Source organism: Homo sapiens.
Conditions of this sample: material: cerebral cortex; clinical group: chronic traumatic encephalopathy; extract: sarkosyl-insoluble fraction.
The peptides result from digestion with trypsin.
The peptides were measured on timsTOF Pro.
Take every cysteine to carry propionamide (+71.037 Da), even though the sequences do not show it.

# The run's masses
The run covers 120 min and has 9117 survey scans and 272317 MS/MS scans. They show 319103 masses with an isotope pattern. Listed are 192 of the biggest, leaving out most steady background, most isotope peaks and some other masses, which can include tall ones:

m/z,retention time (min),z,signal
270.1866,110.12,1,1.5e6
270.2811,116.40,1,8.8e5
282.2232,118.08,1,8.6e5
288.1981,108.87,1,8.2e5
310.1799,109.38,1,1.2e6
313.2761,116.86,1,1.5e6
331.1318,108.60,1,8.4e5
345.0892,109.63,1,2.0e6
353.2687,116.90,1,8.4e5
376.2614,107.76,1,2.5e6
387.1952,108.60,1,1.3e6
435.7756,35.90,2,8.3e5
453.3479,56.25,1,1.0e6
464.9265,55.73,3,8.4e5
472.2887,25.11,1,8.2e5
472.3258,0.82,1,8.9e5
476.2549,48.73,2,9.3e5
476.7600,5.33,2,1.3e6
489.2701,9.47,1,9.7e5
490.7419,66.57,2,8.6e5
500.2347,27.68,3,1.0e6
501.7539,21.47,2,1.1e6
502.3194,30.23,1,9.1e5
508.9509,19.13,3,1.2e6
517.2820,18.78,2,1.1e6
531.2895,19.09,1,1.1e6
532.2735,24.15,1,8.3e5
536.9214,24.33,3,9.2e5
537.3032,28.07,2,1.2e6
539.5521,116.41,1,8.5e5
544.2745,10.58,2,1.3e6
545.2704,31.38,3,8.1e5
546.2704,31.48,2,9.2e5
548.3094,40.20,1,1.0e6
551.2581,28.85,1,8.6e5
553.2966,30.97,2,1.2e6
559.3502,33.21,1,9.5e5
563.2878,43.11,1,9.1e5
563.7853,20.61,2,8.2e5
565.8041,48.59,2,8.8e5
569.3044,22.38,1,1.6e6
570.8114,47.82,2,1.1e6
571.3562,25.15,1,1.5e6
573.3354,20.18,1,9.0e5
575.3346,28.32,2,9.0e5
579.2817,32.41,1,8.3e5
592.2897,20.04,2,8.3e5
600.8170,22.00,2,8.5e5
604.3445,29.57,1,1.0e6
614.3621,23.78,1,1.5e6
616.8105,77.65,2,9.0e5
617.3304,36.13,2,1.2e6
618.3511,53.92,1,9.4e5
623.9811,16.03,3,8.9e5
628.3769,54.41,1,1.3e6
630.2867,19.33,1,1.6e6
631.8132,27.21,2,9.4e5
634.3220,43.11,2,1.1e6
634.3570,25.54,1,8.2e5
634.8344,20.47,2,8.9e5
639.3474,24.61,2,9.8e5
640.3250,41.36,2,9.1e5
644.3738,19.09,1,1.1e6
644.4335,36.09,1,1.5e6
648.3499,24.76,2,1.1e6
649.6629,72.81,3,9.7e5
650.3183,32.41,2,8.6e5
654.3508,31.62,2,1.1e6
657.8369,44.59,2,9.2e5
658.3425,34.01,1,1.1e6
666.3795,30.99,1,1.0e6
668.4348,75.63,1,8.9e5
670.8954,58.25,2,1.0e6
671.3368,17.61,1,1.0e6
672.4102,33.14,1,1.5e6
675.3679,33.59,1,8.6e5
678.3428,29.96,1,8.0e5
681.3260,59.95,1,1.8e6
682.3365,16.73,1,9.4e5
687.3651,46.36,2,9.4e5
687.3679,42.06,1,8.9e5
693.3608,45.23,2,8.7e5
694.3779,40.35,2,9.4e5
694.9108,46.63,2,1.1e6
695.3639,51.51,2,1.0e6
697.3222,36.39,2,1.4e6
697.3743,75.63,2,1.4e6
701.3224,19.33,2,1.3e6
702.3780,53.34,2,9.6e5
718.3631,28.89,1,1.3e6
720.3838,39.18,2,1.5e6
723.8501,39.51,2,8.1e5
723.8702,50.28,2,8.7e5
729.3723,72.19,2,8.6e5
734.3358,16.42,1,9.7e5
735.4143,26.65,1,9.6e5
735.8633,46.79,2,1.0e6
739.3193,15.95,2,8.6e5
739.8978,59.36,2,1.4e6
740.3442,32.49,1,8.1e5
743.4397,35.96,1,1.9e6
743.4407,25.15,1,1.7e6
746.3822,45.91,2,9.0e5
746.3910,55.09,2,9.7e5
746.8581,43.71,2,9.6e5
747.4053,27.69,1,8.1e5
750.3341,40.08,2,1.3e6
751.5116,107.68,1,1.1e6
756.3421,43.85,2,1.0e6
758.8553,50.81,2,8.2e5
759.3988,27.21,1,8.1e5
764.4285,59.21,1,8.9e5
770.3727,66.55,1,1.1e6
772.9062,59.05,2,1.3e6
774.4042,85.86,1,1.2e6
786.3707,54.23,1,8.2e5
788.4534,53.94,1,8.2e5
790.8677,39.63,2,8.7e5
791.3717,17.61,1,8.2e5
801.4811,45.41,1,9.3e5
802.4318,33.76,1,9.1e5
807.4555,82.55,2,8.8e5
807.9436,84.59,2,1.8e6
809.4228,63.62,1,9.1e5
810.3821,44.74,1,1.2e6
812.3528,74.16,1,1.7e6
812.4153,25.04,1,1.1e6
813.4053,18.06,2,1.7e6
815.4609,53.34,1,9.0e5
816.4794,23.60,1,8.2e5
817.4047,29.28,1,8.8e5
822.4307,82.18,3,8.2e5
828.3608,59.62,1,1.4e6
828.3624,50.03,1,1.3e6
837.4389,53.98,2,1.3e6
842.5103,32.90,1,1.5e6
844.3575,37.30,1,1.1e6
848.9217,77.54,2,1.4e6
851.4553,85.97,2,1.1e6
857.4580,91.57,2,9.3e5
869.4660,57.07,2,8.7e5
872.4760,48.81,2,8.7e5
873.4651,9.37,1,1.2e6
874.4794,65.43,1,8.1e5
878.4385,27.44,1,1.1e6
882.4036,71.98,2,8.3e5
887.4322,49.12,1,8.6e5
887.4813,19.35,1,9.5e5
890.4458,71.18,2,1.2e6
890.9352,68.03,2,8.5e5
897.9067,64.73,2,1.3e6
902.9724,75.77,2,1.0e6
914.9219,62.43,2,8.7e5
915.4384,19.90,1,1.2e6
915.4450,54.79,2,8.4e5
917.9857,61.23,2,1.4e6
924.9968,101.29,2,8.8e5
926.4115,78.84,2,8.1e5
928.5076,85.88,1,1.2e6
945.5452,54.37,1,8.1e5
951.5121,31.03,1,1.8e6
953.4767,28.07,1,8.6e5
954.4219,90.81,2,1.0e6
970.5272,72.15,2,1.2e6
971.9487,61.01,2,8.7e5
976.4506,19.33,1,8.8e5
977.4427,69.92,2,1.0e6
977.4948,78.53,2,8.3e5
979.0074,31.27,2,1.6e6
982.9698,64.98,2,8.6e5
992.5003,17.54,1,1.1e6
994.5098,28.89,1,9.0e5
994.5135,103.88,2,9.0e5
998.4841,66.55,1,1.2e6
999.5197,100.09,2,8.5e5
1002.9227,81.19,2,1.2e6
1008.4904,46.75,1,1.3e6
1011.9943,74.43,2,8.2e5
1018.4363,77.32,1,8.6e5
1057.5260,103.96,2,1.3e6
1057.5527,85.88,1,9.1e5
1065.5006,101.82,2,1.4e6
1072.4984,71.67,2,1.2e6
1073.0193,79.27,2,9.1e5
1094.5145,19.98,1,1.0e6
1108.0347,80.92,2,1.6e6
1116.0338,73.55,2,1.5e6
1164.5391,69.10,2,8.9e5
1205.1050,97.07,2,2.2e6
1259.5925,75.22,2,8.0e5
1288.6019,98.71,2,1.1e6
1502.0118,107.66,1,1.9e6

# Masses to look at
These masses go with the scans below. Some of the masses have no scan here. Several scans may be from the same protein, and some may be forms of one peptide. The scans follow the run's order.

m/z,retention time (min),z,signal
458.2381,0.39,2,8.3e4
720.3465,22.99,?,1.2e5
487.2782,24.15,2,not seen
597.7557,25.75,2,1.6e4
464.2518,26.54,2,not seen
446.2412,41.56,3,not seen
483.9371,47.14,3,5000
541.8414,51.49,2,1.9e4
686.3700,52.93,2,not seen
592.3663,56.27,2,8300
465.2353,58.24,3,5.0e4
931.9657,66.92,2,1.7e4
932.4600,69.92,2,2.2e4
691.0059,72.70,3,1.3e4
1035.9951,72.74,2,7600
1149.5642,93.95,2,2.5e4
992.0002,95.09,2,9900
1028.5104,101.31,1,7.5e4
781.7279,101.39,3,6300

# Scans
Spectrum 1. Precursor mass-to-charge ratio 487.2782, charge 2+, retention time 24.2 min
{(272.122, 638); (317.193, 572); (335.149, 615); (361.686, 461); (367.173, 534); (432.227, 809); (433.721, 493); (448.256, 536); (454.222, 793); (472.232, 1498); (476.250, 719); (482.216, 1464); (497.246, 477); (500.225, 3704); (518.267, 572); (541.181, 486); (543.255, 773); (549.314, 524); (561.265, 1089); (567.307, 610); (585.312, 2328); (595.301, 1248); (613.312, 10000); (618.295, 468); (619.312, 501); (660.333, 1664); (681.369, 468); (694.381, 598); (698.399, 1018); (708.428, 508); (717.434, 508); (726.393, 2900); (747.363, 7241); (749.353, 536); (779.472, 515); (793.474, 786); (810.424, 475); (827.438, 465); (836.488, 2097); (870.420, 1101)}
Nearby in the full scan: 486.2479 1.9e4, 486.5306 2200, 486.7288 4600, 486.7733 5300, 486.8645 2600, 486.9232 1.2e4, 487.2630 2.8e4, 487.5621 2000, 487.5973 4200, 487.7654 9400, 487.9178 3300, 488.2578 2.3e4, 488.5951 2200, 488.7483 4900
Marked peaks:
* 335.149 = b4-18
* 472.232 = a5
* 482.216 = b5-18
* 500.225 = b5
* 585.312 = a6
* 595.301 = b6-18
* 613.312 = b6
* 698.399 = a7
* 708.428 = y6
* 726.393 = b7
* 779.472 = y7
* 827.438 = b8
* 836.488 = y8
Possible sequences:
  HGASFIITK (99%)
Source protein: NBAS subunit of NRZ tethering complex (NBAS, A2RRP1)

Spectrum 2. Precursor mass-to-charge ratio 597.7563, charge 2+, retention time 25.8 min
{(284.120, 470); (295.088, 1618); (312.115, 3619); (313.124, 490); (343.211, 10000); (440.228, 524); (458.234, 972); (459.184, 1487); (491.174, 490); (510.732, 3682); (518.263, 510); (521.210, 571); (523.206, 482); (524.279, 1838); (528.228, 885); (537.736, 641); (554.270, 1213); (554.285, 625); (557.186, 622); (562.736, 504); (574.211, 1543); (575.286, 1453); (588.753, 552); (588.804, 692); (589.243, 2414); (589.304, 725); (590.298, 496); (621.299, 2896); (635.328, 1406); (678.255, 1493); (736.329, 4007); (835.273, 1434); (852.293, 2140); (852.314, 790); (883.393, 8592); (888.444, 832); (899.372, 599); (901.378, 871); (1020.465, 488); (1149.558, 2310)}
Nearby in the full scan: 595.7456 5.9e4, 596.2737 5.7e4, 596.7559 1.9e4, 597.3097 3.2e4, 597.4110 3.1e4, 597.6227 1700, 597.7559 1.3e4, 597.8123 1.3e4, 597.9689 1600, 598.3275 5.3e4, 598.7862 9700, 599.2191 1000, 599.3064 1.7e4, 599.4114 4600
Marked peaks:
* 284.120 = a2
* 312.115 = b2
* 343.211 = y3
* 440.228 = y4-18
* 458.234 = y4
* 459.184 = b3
* 510.732 = y8(2+)
* 574.211 = b4
* 588.753 = prec-18(2+)
* 589.243 = prec-17(2+)
* 621.299 = y5
* 736.329 = y6
* 852.293 = b6
* 883.393 = y7
* 1020.465 = y8
Possible sequences:
  CHFDYDPAR (99%)
Source protein: MAGUK p55 subfamily member 2 (MPP2, Q14168)

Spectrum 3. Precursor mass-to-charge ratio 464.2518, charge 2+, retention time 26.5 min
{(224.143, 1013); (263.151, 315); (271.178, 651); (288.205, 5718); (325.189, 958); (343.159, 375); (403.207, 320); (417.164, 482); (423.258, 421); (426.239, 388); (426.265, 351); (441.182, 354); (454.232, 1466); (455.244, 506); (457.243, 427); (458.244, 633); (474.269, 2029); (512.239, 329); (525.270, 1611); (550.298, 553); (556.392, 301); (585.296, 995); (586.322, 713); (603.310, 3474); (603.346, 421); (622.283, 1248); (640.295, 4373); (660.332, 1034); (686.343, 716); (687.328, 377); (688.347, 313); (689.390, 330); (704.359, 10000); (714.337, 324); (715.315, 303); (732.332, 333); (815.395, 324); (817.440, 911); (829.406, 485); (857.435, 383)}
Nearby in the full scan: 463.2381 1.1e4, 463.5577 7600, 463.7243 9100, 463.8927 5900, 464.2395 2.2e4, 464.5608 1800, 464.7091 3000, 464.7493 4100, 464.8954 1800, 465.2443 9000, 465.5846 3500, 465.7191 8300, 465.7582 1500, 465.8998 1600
Marked peaks: no assignments
Possible sequences: no peptide assigned

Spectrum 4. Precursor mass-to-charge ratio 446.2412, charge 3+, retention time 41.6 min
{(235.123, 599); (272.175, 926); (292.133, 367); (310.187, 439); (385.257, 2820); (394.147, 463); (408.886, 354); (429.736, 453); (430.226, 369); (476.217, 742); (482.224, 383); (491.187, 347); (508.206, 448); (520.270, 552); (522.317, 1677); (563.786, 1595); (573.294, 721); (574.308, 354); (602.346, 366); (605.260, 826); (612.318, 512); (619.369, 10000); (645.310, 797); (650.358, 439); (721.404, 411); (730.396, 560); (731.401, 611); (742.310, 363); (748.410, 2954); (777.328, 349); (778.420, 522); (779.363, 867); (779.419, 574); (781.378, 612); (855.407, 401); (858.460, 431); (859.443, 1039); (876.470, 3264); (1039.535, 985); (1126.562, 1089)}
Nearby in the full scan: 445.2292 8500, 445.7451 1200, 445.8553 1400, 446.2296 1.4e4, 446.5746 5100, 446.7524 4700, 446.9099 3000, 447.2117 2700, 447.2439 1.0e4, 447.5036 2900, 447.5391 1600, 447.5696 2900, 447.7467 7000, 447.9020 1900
Marked peaks:
* 272.175 = y2
* 310.187 = y5(2+)
* 385.257 = y3
* 429.736 = y7-18(2+)
* 430.226 = y7-17(2+)
* 476.217 = int(PSYQ)
* 508.206 = int(SYQE)
* 520.270 = y8(2+)
* 522.317 = y4
* 563.786 = y9(2+)
* 602.346 = y5-17
* 605.260 = int(PSYQE)
* 612.318 = y10(2+)
* 619.369 = y5
* 730.396 = y6-18
* 748.410 = y6
* 858.460 = y7-18
* 859.443 = y7-17
* 876.470 = y7
* 1039.535 = y8
* 1126.562 = y9
Possible sequences:
  LPSYQEPHLPR (99%)
Source protein: MAGUK p55 subfamily member 2 (MPP2, Q14168)

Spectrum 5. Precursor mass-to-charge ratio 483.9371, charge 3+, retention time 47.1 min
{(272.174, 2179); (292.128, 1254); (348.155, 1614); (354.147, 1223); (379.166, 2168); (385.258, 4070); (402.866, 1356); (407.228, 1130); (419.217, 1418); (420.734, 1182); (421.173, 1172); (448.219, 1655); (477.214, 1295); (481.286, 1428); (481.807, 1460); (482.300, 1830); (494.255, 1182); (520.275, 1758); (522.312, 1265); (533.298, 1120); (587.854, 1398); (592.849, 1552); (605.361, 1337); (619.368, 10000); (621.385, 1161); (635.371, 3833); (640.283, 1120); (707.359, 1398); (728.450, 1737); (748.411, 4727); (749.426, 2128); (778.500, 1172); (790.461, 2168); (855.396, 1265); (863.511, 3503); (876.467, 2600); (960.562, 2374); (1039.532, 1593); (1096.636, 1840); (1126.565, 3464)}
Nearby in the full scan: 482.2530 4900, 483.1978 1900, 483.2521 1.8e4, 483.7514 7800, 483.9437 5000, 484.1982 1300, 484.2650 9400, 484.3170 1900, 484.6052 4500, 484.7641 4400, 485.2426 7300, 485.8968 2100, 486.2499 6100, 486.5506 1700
Relative to scan 4, this peptide measures about 113.09 Da heavier. Recurring here: scan 4's y3, y4, y5, y6, y7, y8, y8(2+) and y9.
Marked peaks:
* 272.174 = y2
* 348.155 = int(PSY)
* 385.258 = y3
* 421.173 = int(YQE)
* 520.275 = y8(2+)
* 522.312 = y4
* 619.368 = y5
* 748.411 = y6
* 876.467 = y7
* 1039.532 = y8
* 1126.565 = y9
Possible sequences:
  ILPSYQEPHLPR (99%)
Source protein: MAGUK p55 subfamily member 2 (MPP2, Q14168)

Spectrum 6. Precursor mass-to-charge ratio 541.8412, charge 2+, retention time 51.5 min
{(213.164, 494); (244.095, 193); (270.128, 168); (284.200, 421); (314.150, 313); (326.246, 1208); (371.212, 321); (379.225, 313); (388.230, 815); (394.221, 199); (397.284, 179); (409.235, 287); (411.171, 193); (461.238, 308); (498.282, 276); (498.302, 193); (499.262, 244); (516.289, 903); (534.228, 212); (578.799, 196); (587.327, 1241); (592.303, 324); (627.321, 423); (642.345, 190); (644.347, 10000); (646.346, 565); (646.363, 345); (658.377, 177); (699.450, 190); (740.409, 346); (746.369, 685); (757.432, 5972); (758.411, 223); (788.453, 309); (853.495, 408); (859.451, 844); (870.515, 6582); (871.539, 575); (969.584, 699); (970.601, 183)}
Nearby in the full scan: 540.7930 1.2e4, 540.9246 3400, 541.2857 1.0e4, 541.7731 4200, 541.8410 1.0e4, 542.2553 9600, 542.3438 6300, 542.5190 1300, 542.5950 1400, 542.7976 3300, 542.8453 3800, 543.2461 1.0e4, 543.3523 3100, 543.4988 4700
Marked peaks:
* 326.246 = b3
* 388.230 = y4
* 499.262 = y5-17
* 516.289 = y5
* 587.327 = y6
* 627.321 = y7-17
* 644.347 = y7
* 740.409 = y8-17
* 757.432 = y8
* 853.495 = y9-17
* 870.515 = y9
* 969.584 = y10
Possible sequences:
  LVLIGAQGVGR (99%)
Source protein: MAGUK p55 subfamily member 2 (MPP2, Q14168) (or a close relative)

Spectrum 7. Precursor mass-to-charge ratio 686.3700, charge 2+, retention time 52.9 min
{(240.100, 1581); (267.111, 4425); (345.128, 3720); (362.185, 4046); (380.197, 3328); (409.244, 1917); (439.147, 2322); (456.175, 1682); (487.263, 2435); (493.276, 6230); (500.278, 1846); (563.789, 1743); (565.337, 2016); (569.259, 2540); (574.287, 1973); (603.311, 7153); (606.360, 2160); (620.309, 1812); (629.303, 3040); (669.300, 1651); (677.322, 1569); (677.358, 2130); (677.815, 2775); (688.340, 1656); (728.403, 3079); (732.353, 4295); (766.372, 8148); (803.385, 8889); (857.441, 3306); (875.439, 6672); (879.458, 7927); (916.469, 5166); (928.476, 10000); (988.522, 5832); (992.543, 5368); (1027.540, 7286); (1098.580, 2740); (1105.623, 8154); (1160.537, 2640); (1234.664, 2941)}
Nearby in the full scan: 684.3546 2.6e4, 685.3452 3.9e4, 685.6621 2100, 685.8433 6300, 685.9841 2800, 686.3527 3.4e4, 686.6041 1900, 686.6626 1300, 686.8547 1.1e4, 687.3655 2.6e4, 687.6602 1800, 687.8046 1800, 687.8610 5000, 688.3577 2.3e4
Marked peaks:
* 267.111 = b2
* 362.185 = b3-18
* 380.197 = b3
* 493.276 = b4
* 563.789 = b9(2+)
* 603.311 = y5
* 606.360 = b5
* 677.358 = prec-18(2+)
* 766.372 = y6
* 879.458 = y7
* 992.543 = y8
* 1105.623 = y9
* 1234.664 = y10
Possible sequences:
  HELLIYEEVAR (99%)
Source protein: MAGUK p55 subfamily member 2 (MPP2, Q14168)

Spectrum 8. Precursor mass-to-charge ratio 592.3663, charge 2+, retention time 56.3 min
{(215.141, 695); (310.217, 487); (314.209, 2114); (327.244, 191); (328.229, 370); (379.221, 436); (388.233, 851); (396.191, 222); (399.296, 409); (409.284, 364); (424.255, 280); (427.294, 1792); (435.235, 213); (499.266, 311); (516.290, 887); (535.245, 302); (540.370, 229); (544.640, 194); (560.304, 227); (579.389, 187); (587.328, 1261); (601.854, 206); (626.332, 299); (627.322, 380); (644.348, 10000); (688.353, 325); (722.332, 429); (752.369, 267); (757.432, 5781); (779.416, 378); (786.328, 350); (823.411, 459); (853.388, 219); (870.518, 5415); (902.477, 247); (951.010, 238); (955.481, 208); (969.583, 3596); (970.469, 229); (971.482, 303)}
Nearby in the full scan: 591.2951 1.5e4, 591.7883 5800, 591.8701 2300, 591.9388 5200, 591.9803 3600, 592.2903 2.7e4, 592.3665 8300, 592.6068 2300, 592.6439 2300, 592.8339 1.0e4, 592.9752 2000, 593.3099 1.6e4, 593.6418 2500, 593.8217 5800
Compared with scan 6, this peptide measures about 101.05 Da heavier. Recurring here: scan 6's y4, y5, y6, y7, y8, y9 and y10. Shifted by that mass: that scan's b3 to 427.294 (b4 here).
Marked peaks:
* 215.141 = b2
* 314.209 = b3
* 379.221 = y8(2+)
* 388.233 = y4
* 399.296 = a4
* 409.284 = b4-18
* 427.294 = b4
* 499.266 = y5-17
* 516.290 = y5
* 540.370 = b5
* 579.389 = b6-18
* 587.328 = y6
* 627.322 = y7-17
* 644.348 = y7
* 757.432 = y8
* 870.518 = y9
* 969.583 = y10
Possible sequences:
  TLVLIGAQGVGR (99%)
Source protein: MAGUK p55 subfamily member 2 (MPP2, Q14168) (or a close relative)

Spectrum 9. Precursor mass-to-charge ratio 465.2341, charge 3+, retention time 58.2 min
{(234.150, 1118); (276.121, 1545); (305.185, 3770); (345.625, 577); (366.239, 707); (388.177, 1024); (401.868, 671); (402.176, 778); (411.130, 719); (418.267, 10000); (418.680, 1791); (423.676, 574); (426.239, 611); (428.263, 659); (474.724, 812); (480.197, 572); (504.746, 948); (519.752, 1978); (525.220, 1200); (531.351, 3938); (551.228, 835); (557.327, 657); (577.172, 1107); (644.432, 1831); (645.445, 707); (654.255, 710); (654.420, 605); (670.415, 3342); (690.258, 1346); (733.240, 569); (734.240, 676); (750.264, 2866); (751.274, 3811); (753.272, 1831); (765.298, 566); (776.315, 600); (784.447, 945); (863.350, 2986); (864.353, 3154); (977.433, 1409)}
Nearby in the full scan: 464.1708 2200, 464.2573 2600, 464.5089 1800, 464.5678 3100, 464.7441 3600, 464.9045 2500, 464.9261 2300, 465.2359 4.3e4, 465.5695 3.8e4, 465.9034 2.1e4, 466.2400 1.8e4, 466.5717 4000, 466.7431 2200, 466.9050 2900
Marked peaks:
* 305.185 = y3
* 418.267 = y4
* 519.752 = y9(2+)
* 531.351 = y5
* 863.350 = b8
* 864.353 = b8 M+1
Possible sequences:
  NGLAGCEM(+15.99)LLTGK (70%)
Source protein: Band 4.1-like protein 5 (EPB41L5, Q9HCM4), if the peptide is right

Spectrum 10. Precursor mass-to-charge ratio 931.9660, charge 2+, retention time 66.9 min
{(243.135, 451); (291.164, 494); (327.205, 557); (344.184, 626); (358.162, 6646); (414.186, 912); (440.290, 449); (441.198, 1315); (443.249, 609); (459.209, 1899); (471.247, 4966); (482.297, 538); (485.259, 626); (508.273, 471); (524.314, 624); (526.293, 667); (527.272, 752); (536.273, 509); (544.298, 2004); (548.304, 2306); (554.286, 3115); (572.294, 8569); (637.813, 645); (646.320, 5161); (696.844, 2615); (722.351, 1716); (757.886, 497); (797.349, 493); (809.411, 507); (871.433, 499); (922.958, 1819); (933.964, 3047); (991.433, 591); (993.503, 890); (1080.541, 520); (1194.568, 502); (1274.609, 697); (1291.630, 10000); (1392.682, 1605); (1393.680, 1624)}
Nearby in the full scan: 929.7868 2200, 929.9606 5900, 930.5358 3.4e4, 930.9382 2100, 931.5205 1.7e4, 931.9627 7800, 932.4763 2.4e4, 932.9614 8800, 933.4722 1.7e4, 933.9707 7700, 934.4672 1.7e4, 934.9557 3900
Marked peaks:
* 243.135 = int(LE)
* 291.164 = y3
* 344.184 = int(ELT)
* 358.162 = b3
* 443.249 = a4
* 471.247 = b4
* 544.298 = a5
* 548.304 = y6
* 554.286 = b5-18
* 572.294 = b5
* 637.813 = y13-17(2+)
* 646.320 = y13(2+)
* 696.844 = y14(2+)
* 722.351 = y7
* 922.958 = prec-18(2+)
* 993.503 = y10
* 1080.541 = y11
* 1194.568 = y12
* 1274.609 = y13-17
* 1291.630 = y13
* 1392.682 = y14
* 1393.680 = y14 M+1
Possible sequences:
  DLELTPNSGTLCGSLSGK (99%)
Source protein: MAGUK p55 subfamily member 2 (MPP2, Q14168)

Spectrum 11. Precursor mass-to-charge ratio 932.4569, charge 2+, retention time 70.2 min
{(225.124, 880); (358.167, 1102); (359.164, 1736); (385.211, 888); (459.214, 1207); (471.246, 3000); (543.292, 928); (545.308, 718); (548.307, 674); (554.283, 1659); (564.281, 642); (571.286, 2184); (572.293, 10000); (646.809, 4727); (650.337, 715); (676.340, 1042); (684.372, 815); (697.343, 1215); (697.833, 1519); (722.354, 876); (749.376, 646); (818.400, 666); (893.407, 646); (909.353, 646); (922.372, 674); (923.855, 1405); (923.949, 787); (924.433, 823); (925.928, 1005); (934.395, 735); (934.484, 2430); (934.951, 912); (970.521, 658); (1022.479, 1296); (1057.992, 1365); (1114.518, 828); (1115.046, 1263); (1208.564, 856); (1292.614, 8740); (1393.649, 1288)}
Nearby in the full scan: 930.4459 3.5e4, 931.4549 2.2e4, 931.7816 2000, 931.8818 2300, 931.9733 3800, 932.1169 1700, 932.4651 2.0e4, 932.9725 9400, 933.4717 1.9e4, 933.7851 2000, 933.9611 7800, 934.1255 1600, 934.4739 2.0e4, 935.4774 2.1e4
Compared with scan 10, this peptide measures about 0.98 Da heavier. Recurring here: scan 10's b3, b4, b5, y6 and y7. Shifted by that mass, divided by the ion's charge: scan 10's y13 to 1292.614, y13(2+) to 646.809, y14 to 1393.649, y14(2+) to 697.343.
Marked peaks:
* 358.167 = b3
* 471.246 = b4
* 548.307 = y6
* 554.283 = b5-18
* 572.293 = b5
* 646.809 = y13(2+)
* 697.343 = y14(2+)
* 722.354 = y7
* 818.400 = y16(2+)
* 923.949 = prec-17(2+)
* 1292.614 = y13
* 1393.649 = y14
Possible sequences:
  DLELTPN(+0.98)SGTLCGSLSGK (80%)
Source protein: MAGUK p55 subfamily member 2 (MPP2, Q14168), if the peptide is right

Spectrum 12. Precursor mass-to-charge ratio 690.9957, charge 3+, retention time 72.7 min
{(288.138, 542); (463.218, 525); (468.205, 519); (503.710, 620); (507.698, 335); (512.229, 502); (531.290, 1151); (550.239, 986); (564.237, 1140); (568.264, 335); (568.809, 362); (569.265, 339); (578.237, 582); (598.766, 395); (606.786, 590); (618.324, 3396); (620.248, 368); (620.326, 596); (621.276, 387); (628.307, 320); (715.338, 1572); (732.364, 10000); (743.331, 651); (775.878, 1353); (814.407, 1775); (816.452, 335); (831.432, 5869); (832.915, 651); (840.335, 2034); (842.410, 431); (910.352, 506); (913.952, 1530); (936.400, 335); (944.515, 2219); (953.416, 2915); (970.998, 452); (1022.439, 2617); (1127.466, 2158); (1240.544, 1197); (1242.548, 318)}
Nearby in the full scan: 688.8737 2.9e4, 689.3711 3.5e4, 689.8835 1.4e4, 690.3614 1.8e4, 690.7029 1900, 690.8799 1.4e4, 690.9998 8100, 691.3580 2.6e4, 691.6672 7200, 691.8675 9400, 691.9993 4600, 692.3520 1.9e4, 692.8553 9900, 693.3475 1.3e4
Marked peaks:
* 288.138 = int(LC)
* 468.205 = b8-18(2+)
* 531.290 = y4
* 550.239 = a5
* 564.237 = b9(2+)
* 578.237 = b5
* 618.324 = y5
* 715.338 = y6-17
* 732.364 = y6
* 814.407 = y7-17
* 831.432 = y7
* 840.335 = b7
* 944.515 = y8
* 953.416 = b8
* 1127.466 = b9
* 1240.544 = b10
Possible sequences:
  GYGHYFDLCLVNSNLER (99%)
Source protein: MAGUK p55 subfamily member 2 (MPP2, Q14168)

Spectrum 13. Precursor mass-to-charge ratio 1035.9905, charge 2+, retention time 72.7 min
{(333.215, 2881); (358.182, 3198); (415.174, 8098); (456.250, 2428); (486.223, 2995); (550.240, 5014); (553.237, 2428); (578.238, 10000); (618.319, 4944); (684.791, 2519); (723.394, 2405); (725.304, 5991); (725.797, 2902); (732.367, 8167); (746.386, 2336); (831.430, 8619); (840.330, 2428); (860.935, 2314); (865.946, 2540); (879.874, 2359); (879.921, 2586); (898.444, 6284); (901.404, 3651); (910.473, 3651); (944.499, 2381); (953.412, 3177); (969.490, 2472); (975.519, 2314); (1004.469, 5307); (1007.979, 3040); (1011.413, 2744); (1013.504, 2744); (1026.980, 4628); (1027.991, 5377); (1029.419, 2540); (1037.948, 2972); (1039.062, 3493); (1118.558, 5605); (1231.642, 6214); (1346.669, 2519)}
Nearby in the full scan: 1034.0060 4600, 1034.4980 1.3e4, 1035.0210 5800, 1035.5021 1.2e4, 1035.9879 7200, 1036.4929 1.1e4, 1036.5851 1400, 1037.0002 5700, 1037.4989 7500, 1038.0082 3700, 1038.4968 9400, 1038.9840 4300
Same neutral mass as scan 12, in a different charge state and at about the same time. The peaks in common include that scan's b5, b7, b8, y5, y6 and y7.
Marked peaks:
* 415.174 = b4
* 550.240 = a5
* 578.238 = b5
* 618.319 = y5
* 725.304 = b6
* 732.367 = y6
* 831.430 = y7
* 840.330 = b7
* 953.412 = b8
* 1026.980 = prec-18(2+)
* 1118.558 = y9
* 1231.642 = y10
* 1346.669 = y11
Possible sequences:
  GYGHYFDLCLVNSNLER (99%)
Source protein: MAGUK p55 subfamily member 2 (MPP2, Q14168)

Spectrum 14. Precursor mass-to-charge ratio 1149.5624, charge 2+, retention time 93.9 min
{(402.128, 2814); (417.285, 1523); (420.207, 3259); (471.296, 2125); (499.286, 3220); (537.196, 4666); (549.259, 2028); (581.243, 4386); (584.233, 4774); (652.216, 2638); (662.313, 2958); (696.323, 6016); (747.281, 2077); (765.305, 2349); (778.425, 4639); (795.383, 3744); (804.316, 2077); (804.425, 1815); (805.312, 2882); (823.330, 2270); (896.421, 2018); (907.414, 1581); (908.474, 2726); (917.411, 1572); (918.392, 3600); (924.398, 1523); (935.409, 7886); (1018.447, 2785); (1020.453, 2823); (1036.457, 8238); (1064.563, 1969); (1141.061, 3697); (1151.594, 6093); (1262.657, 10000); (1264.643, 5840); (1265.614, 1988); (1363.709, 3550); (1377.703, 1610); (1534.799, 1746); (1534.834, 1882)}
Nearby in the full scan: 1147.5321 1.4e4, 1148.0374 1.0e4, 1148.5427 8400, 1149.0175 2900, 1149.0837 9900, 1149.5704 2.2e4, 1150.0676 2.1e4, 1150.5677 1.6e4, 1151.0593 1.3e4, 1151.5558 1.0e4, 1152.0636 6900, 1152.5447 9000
Marked peaks:
* 402.128 = b4
* 420.207 = y4
* 549.259 = y5
* 652.216 = b6
* 696.323 = y6
* 747.281 = b7-18
* 765.305 = b7
* 795.383 = y7
* 804.316 = b8-18
* 805.312 = b8-17
* 907.414 = a9
* 908.474 = y8
* 917.411 = b9-18
* 918.392 = b9-17
* 935.409 = b9
* 1018.447 = b10-18
* 1036.457 = b10
* 1064.563 = y10
* 1141.061 = prec-17(2+)
* 1262.657 = y12
* 1363.709 = y13
Possible sequences:
  DGNDYSLGLTPTGVLVFEGDTK (99%)
Source protein: Band 4.1-like protein 5 (EPB41L5, Q9HCM4)

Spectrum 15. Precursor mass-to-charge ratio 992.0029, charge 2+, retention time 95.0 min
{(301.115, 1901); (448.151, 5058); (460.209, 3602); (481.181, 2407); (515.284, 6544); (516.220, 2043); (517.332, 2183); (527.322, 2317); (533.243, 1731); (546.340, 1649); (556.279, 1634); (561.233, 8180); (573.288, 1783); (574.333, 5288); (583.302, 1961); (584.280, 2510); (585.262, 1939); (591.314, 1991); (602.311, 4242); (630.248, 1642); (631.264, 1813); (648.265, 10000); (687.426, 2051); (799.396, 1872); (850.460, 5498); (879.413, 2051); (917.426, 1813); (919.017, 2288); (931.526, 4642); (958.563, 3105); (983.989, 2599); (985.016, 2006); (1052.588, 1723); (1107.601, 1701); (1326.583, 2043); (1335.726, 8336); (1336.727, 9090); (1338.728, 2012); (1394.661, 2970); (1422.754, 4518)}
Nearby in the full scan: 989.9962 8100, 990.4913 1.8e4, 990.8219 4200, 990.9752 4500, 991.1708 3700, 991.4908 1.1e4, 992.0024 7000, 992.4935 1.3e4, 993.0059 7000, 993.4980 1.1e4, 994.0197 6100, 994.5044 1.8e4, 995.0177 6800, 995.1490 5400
Marked peaks:
* 301.115 = b3
* 448.151 = b4
* 561.233 = b5
* 574.333 = y4
* 630.248 = b6-18
* 648.265 = b6
* 687.426 = y5
* 1335.726 = y11
* 1336.727 = y11 M+1
* 1422.754 = y12
Possible sequences:
  DGQM(+15.99)LSPSSLYTIWLQK (90%)
Source protein: NBAS subunit of NRZ tethering complex (NBAS, A2RRP1)

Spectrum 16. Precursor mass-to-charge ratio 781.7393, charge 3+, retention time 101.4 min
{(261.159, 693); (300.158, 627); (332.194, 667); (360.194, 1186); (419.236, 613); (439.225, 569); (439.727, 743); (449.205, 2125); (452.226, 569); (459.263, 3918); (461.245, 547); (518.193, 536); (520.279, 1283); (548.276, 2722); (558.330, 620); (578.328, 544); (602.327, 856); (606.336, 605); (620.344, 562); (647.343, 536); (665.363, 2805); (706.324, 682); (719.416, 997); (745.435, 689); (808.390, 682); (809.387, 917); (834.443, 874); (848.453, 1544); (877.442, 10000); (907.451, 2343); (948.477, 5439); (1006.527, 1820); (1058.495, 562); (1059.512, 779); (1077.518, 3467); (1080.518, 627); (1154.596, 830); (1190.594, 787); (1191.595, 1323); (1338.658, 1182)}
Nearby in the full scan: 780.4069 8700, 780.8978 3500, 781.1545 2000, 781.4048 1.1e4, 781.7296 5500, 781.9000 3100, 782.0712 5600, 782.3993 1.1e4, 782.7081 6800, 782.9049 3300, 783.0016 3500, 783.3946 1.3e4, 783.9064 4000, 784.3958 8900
Marked peaks:
* 261.159 = int(FI)
* 360.194 = int(VPY)
* 439.225 = y7(2+)
* 449.205 = b4
* 459.263 = int(VPYV)
* 520.279 = a5
* 548.276 = b5
* 647.343 = y5-18
* 665.363 = y5
* 719.416 = int(PYVVFI)
* 808.390 = b7
* 877.442 = y7
* 907.451 = b8
* 948.477 = y8
* 1006.527 = b9
* 1059.512 = y9-18
* 1077.518 = y9
* 1190.594 = y10
Possible sequences:
  TAEFVPYVVFIEAPDFETLR (99%)
Source protein: MAGUK p55 subfamily member 2 (MPP2, Q14168)

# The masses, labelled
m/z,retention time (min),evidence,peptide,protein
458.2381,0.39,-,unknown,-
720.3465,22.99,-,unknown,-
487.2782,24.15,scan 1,HGASFIITK,NBAS
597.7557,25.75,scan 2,CHFDYDPAR,MPP2
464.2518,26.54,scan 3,unknown,-
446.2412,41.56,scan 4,LPSYQEPHLPR,MPP2
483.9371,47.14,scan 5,ILPSYQEPHLPR,MPP2
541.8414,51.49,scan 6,LVLIGAQGVGR,MPP2 (or a close relative)
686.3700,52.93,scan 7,HELLIYEEVAR,MPP2
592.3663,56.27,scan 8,TLVLIGAQGVGR,MPP2 (or a close relative)
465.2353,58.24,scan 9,NGLAGCEM(+15.99)LLTGK (uncertain),"EPB41L5, if the peptide is right"
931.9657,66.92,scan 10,DLELTPNSGTLCGSLSGK,MPP2
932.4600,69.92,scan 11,DLELTPN(+0.98)SGTLCGSLSGK (uncertain),"MPP2, if the peptide is right"
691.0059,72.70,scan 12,GYGHYFDLCLVNSNLER,MPP2
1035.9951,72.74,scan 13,GYGHYFDLCLVNSNLER,MPP2
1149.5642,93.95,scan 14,DGNDYSLGLTPTGVLVFEGDTK,EPB41L5
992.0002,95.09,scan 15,DGQM(+15.99)LSPSSLYTIWLQK,NBAS
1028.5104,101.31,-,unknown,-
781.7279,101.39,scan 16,TAEFVPYVVFIEAPDFETLR,MPP2

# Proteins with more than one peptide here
- Scans 1 and 15: 2 peptides of NBAS subunit of NRZ tethering complex (NBAS, A2RRP1). These scans cover residues 46-54 and 1837-1853 of its 2371 residues.
- Scans 2, 4, 5, 6, 7, 8, 10, 12, 13 and 16: 9 peptides of MAGUK p55 subfamily member 2 (MPP2, Q14168). These scans cover residues 239-250, 256-264, 323-340, 358-368, 376-387, 482-501 and 535-551 of its 576 residues. 2 of the peptides could also come from a close relative. Scan 11 may belong here too.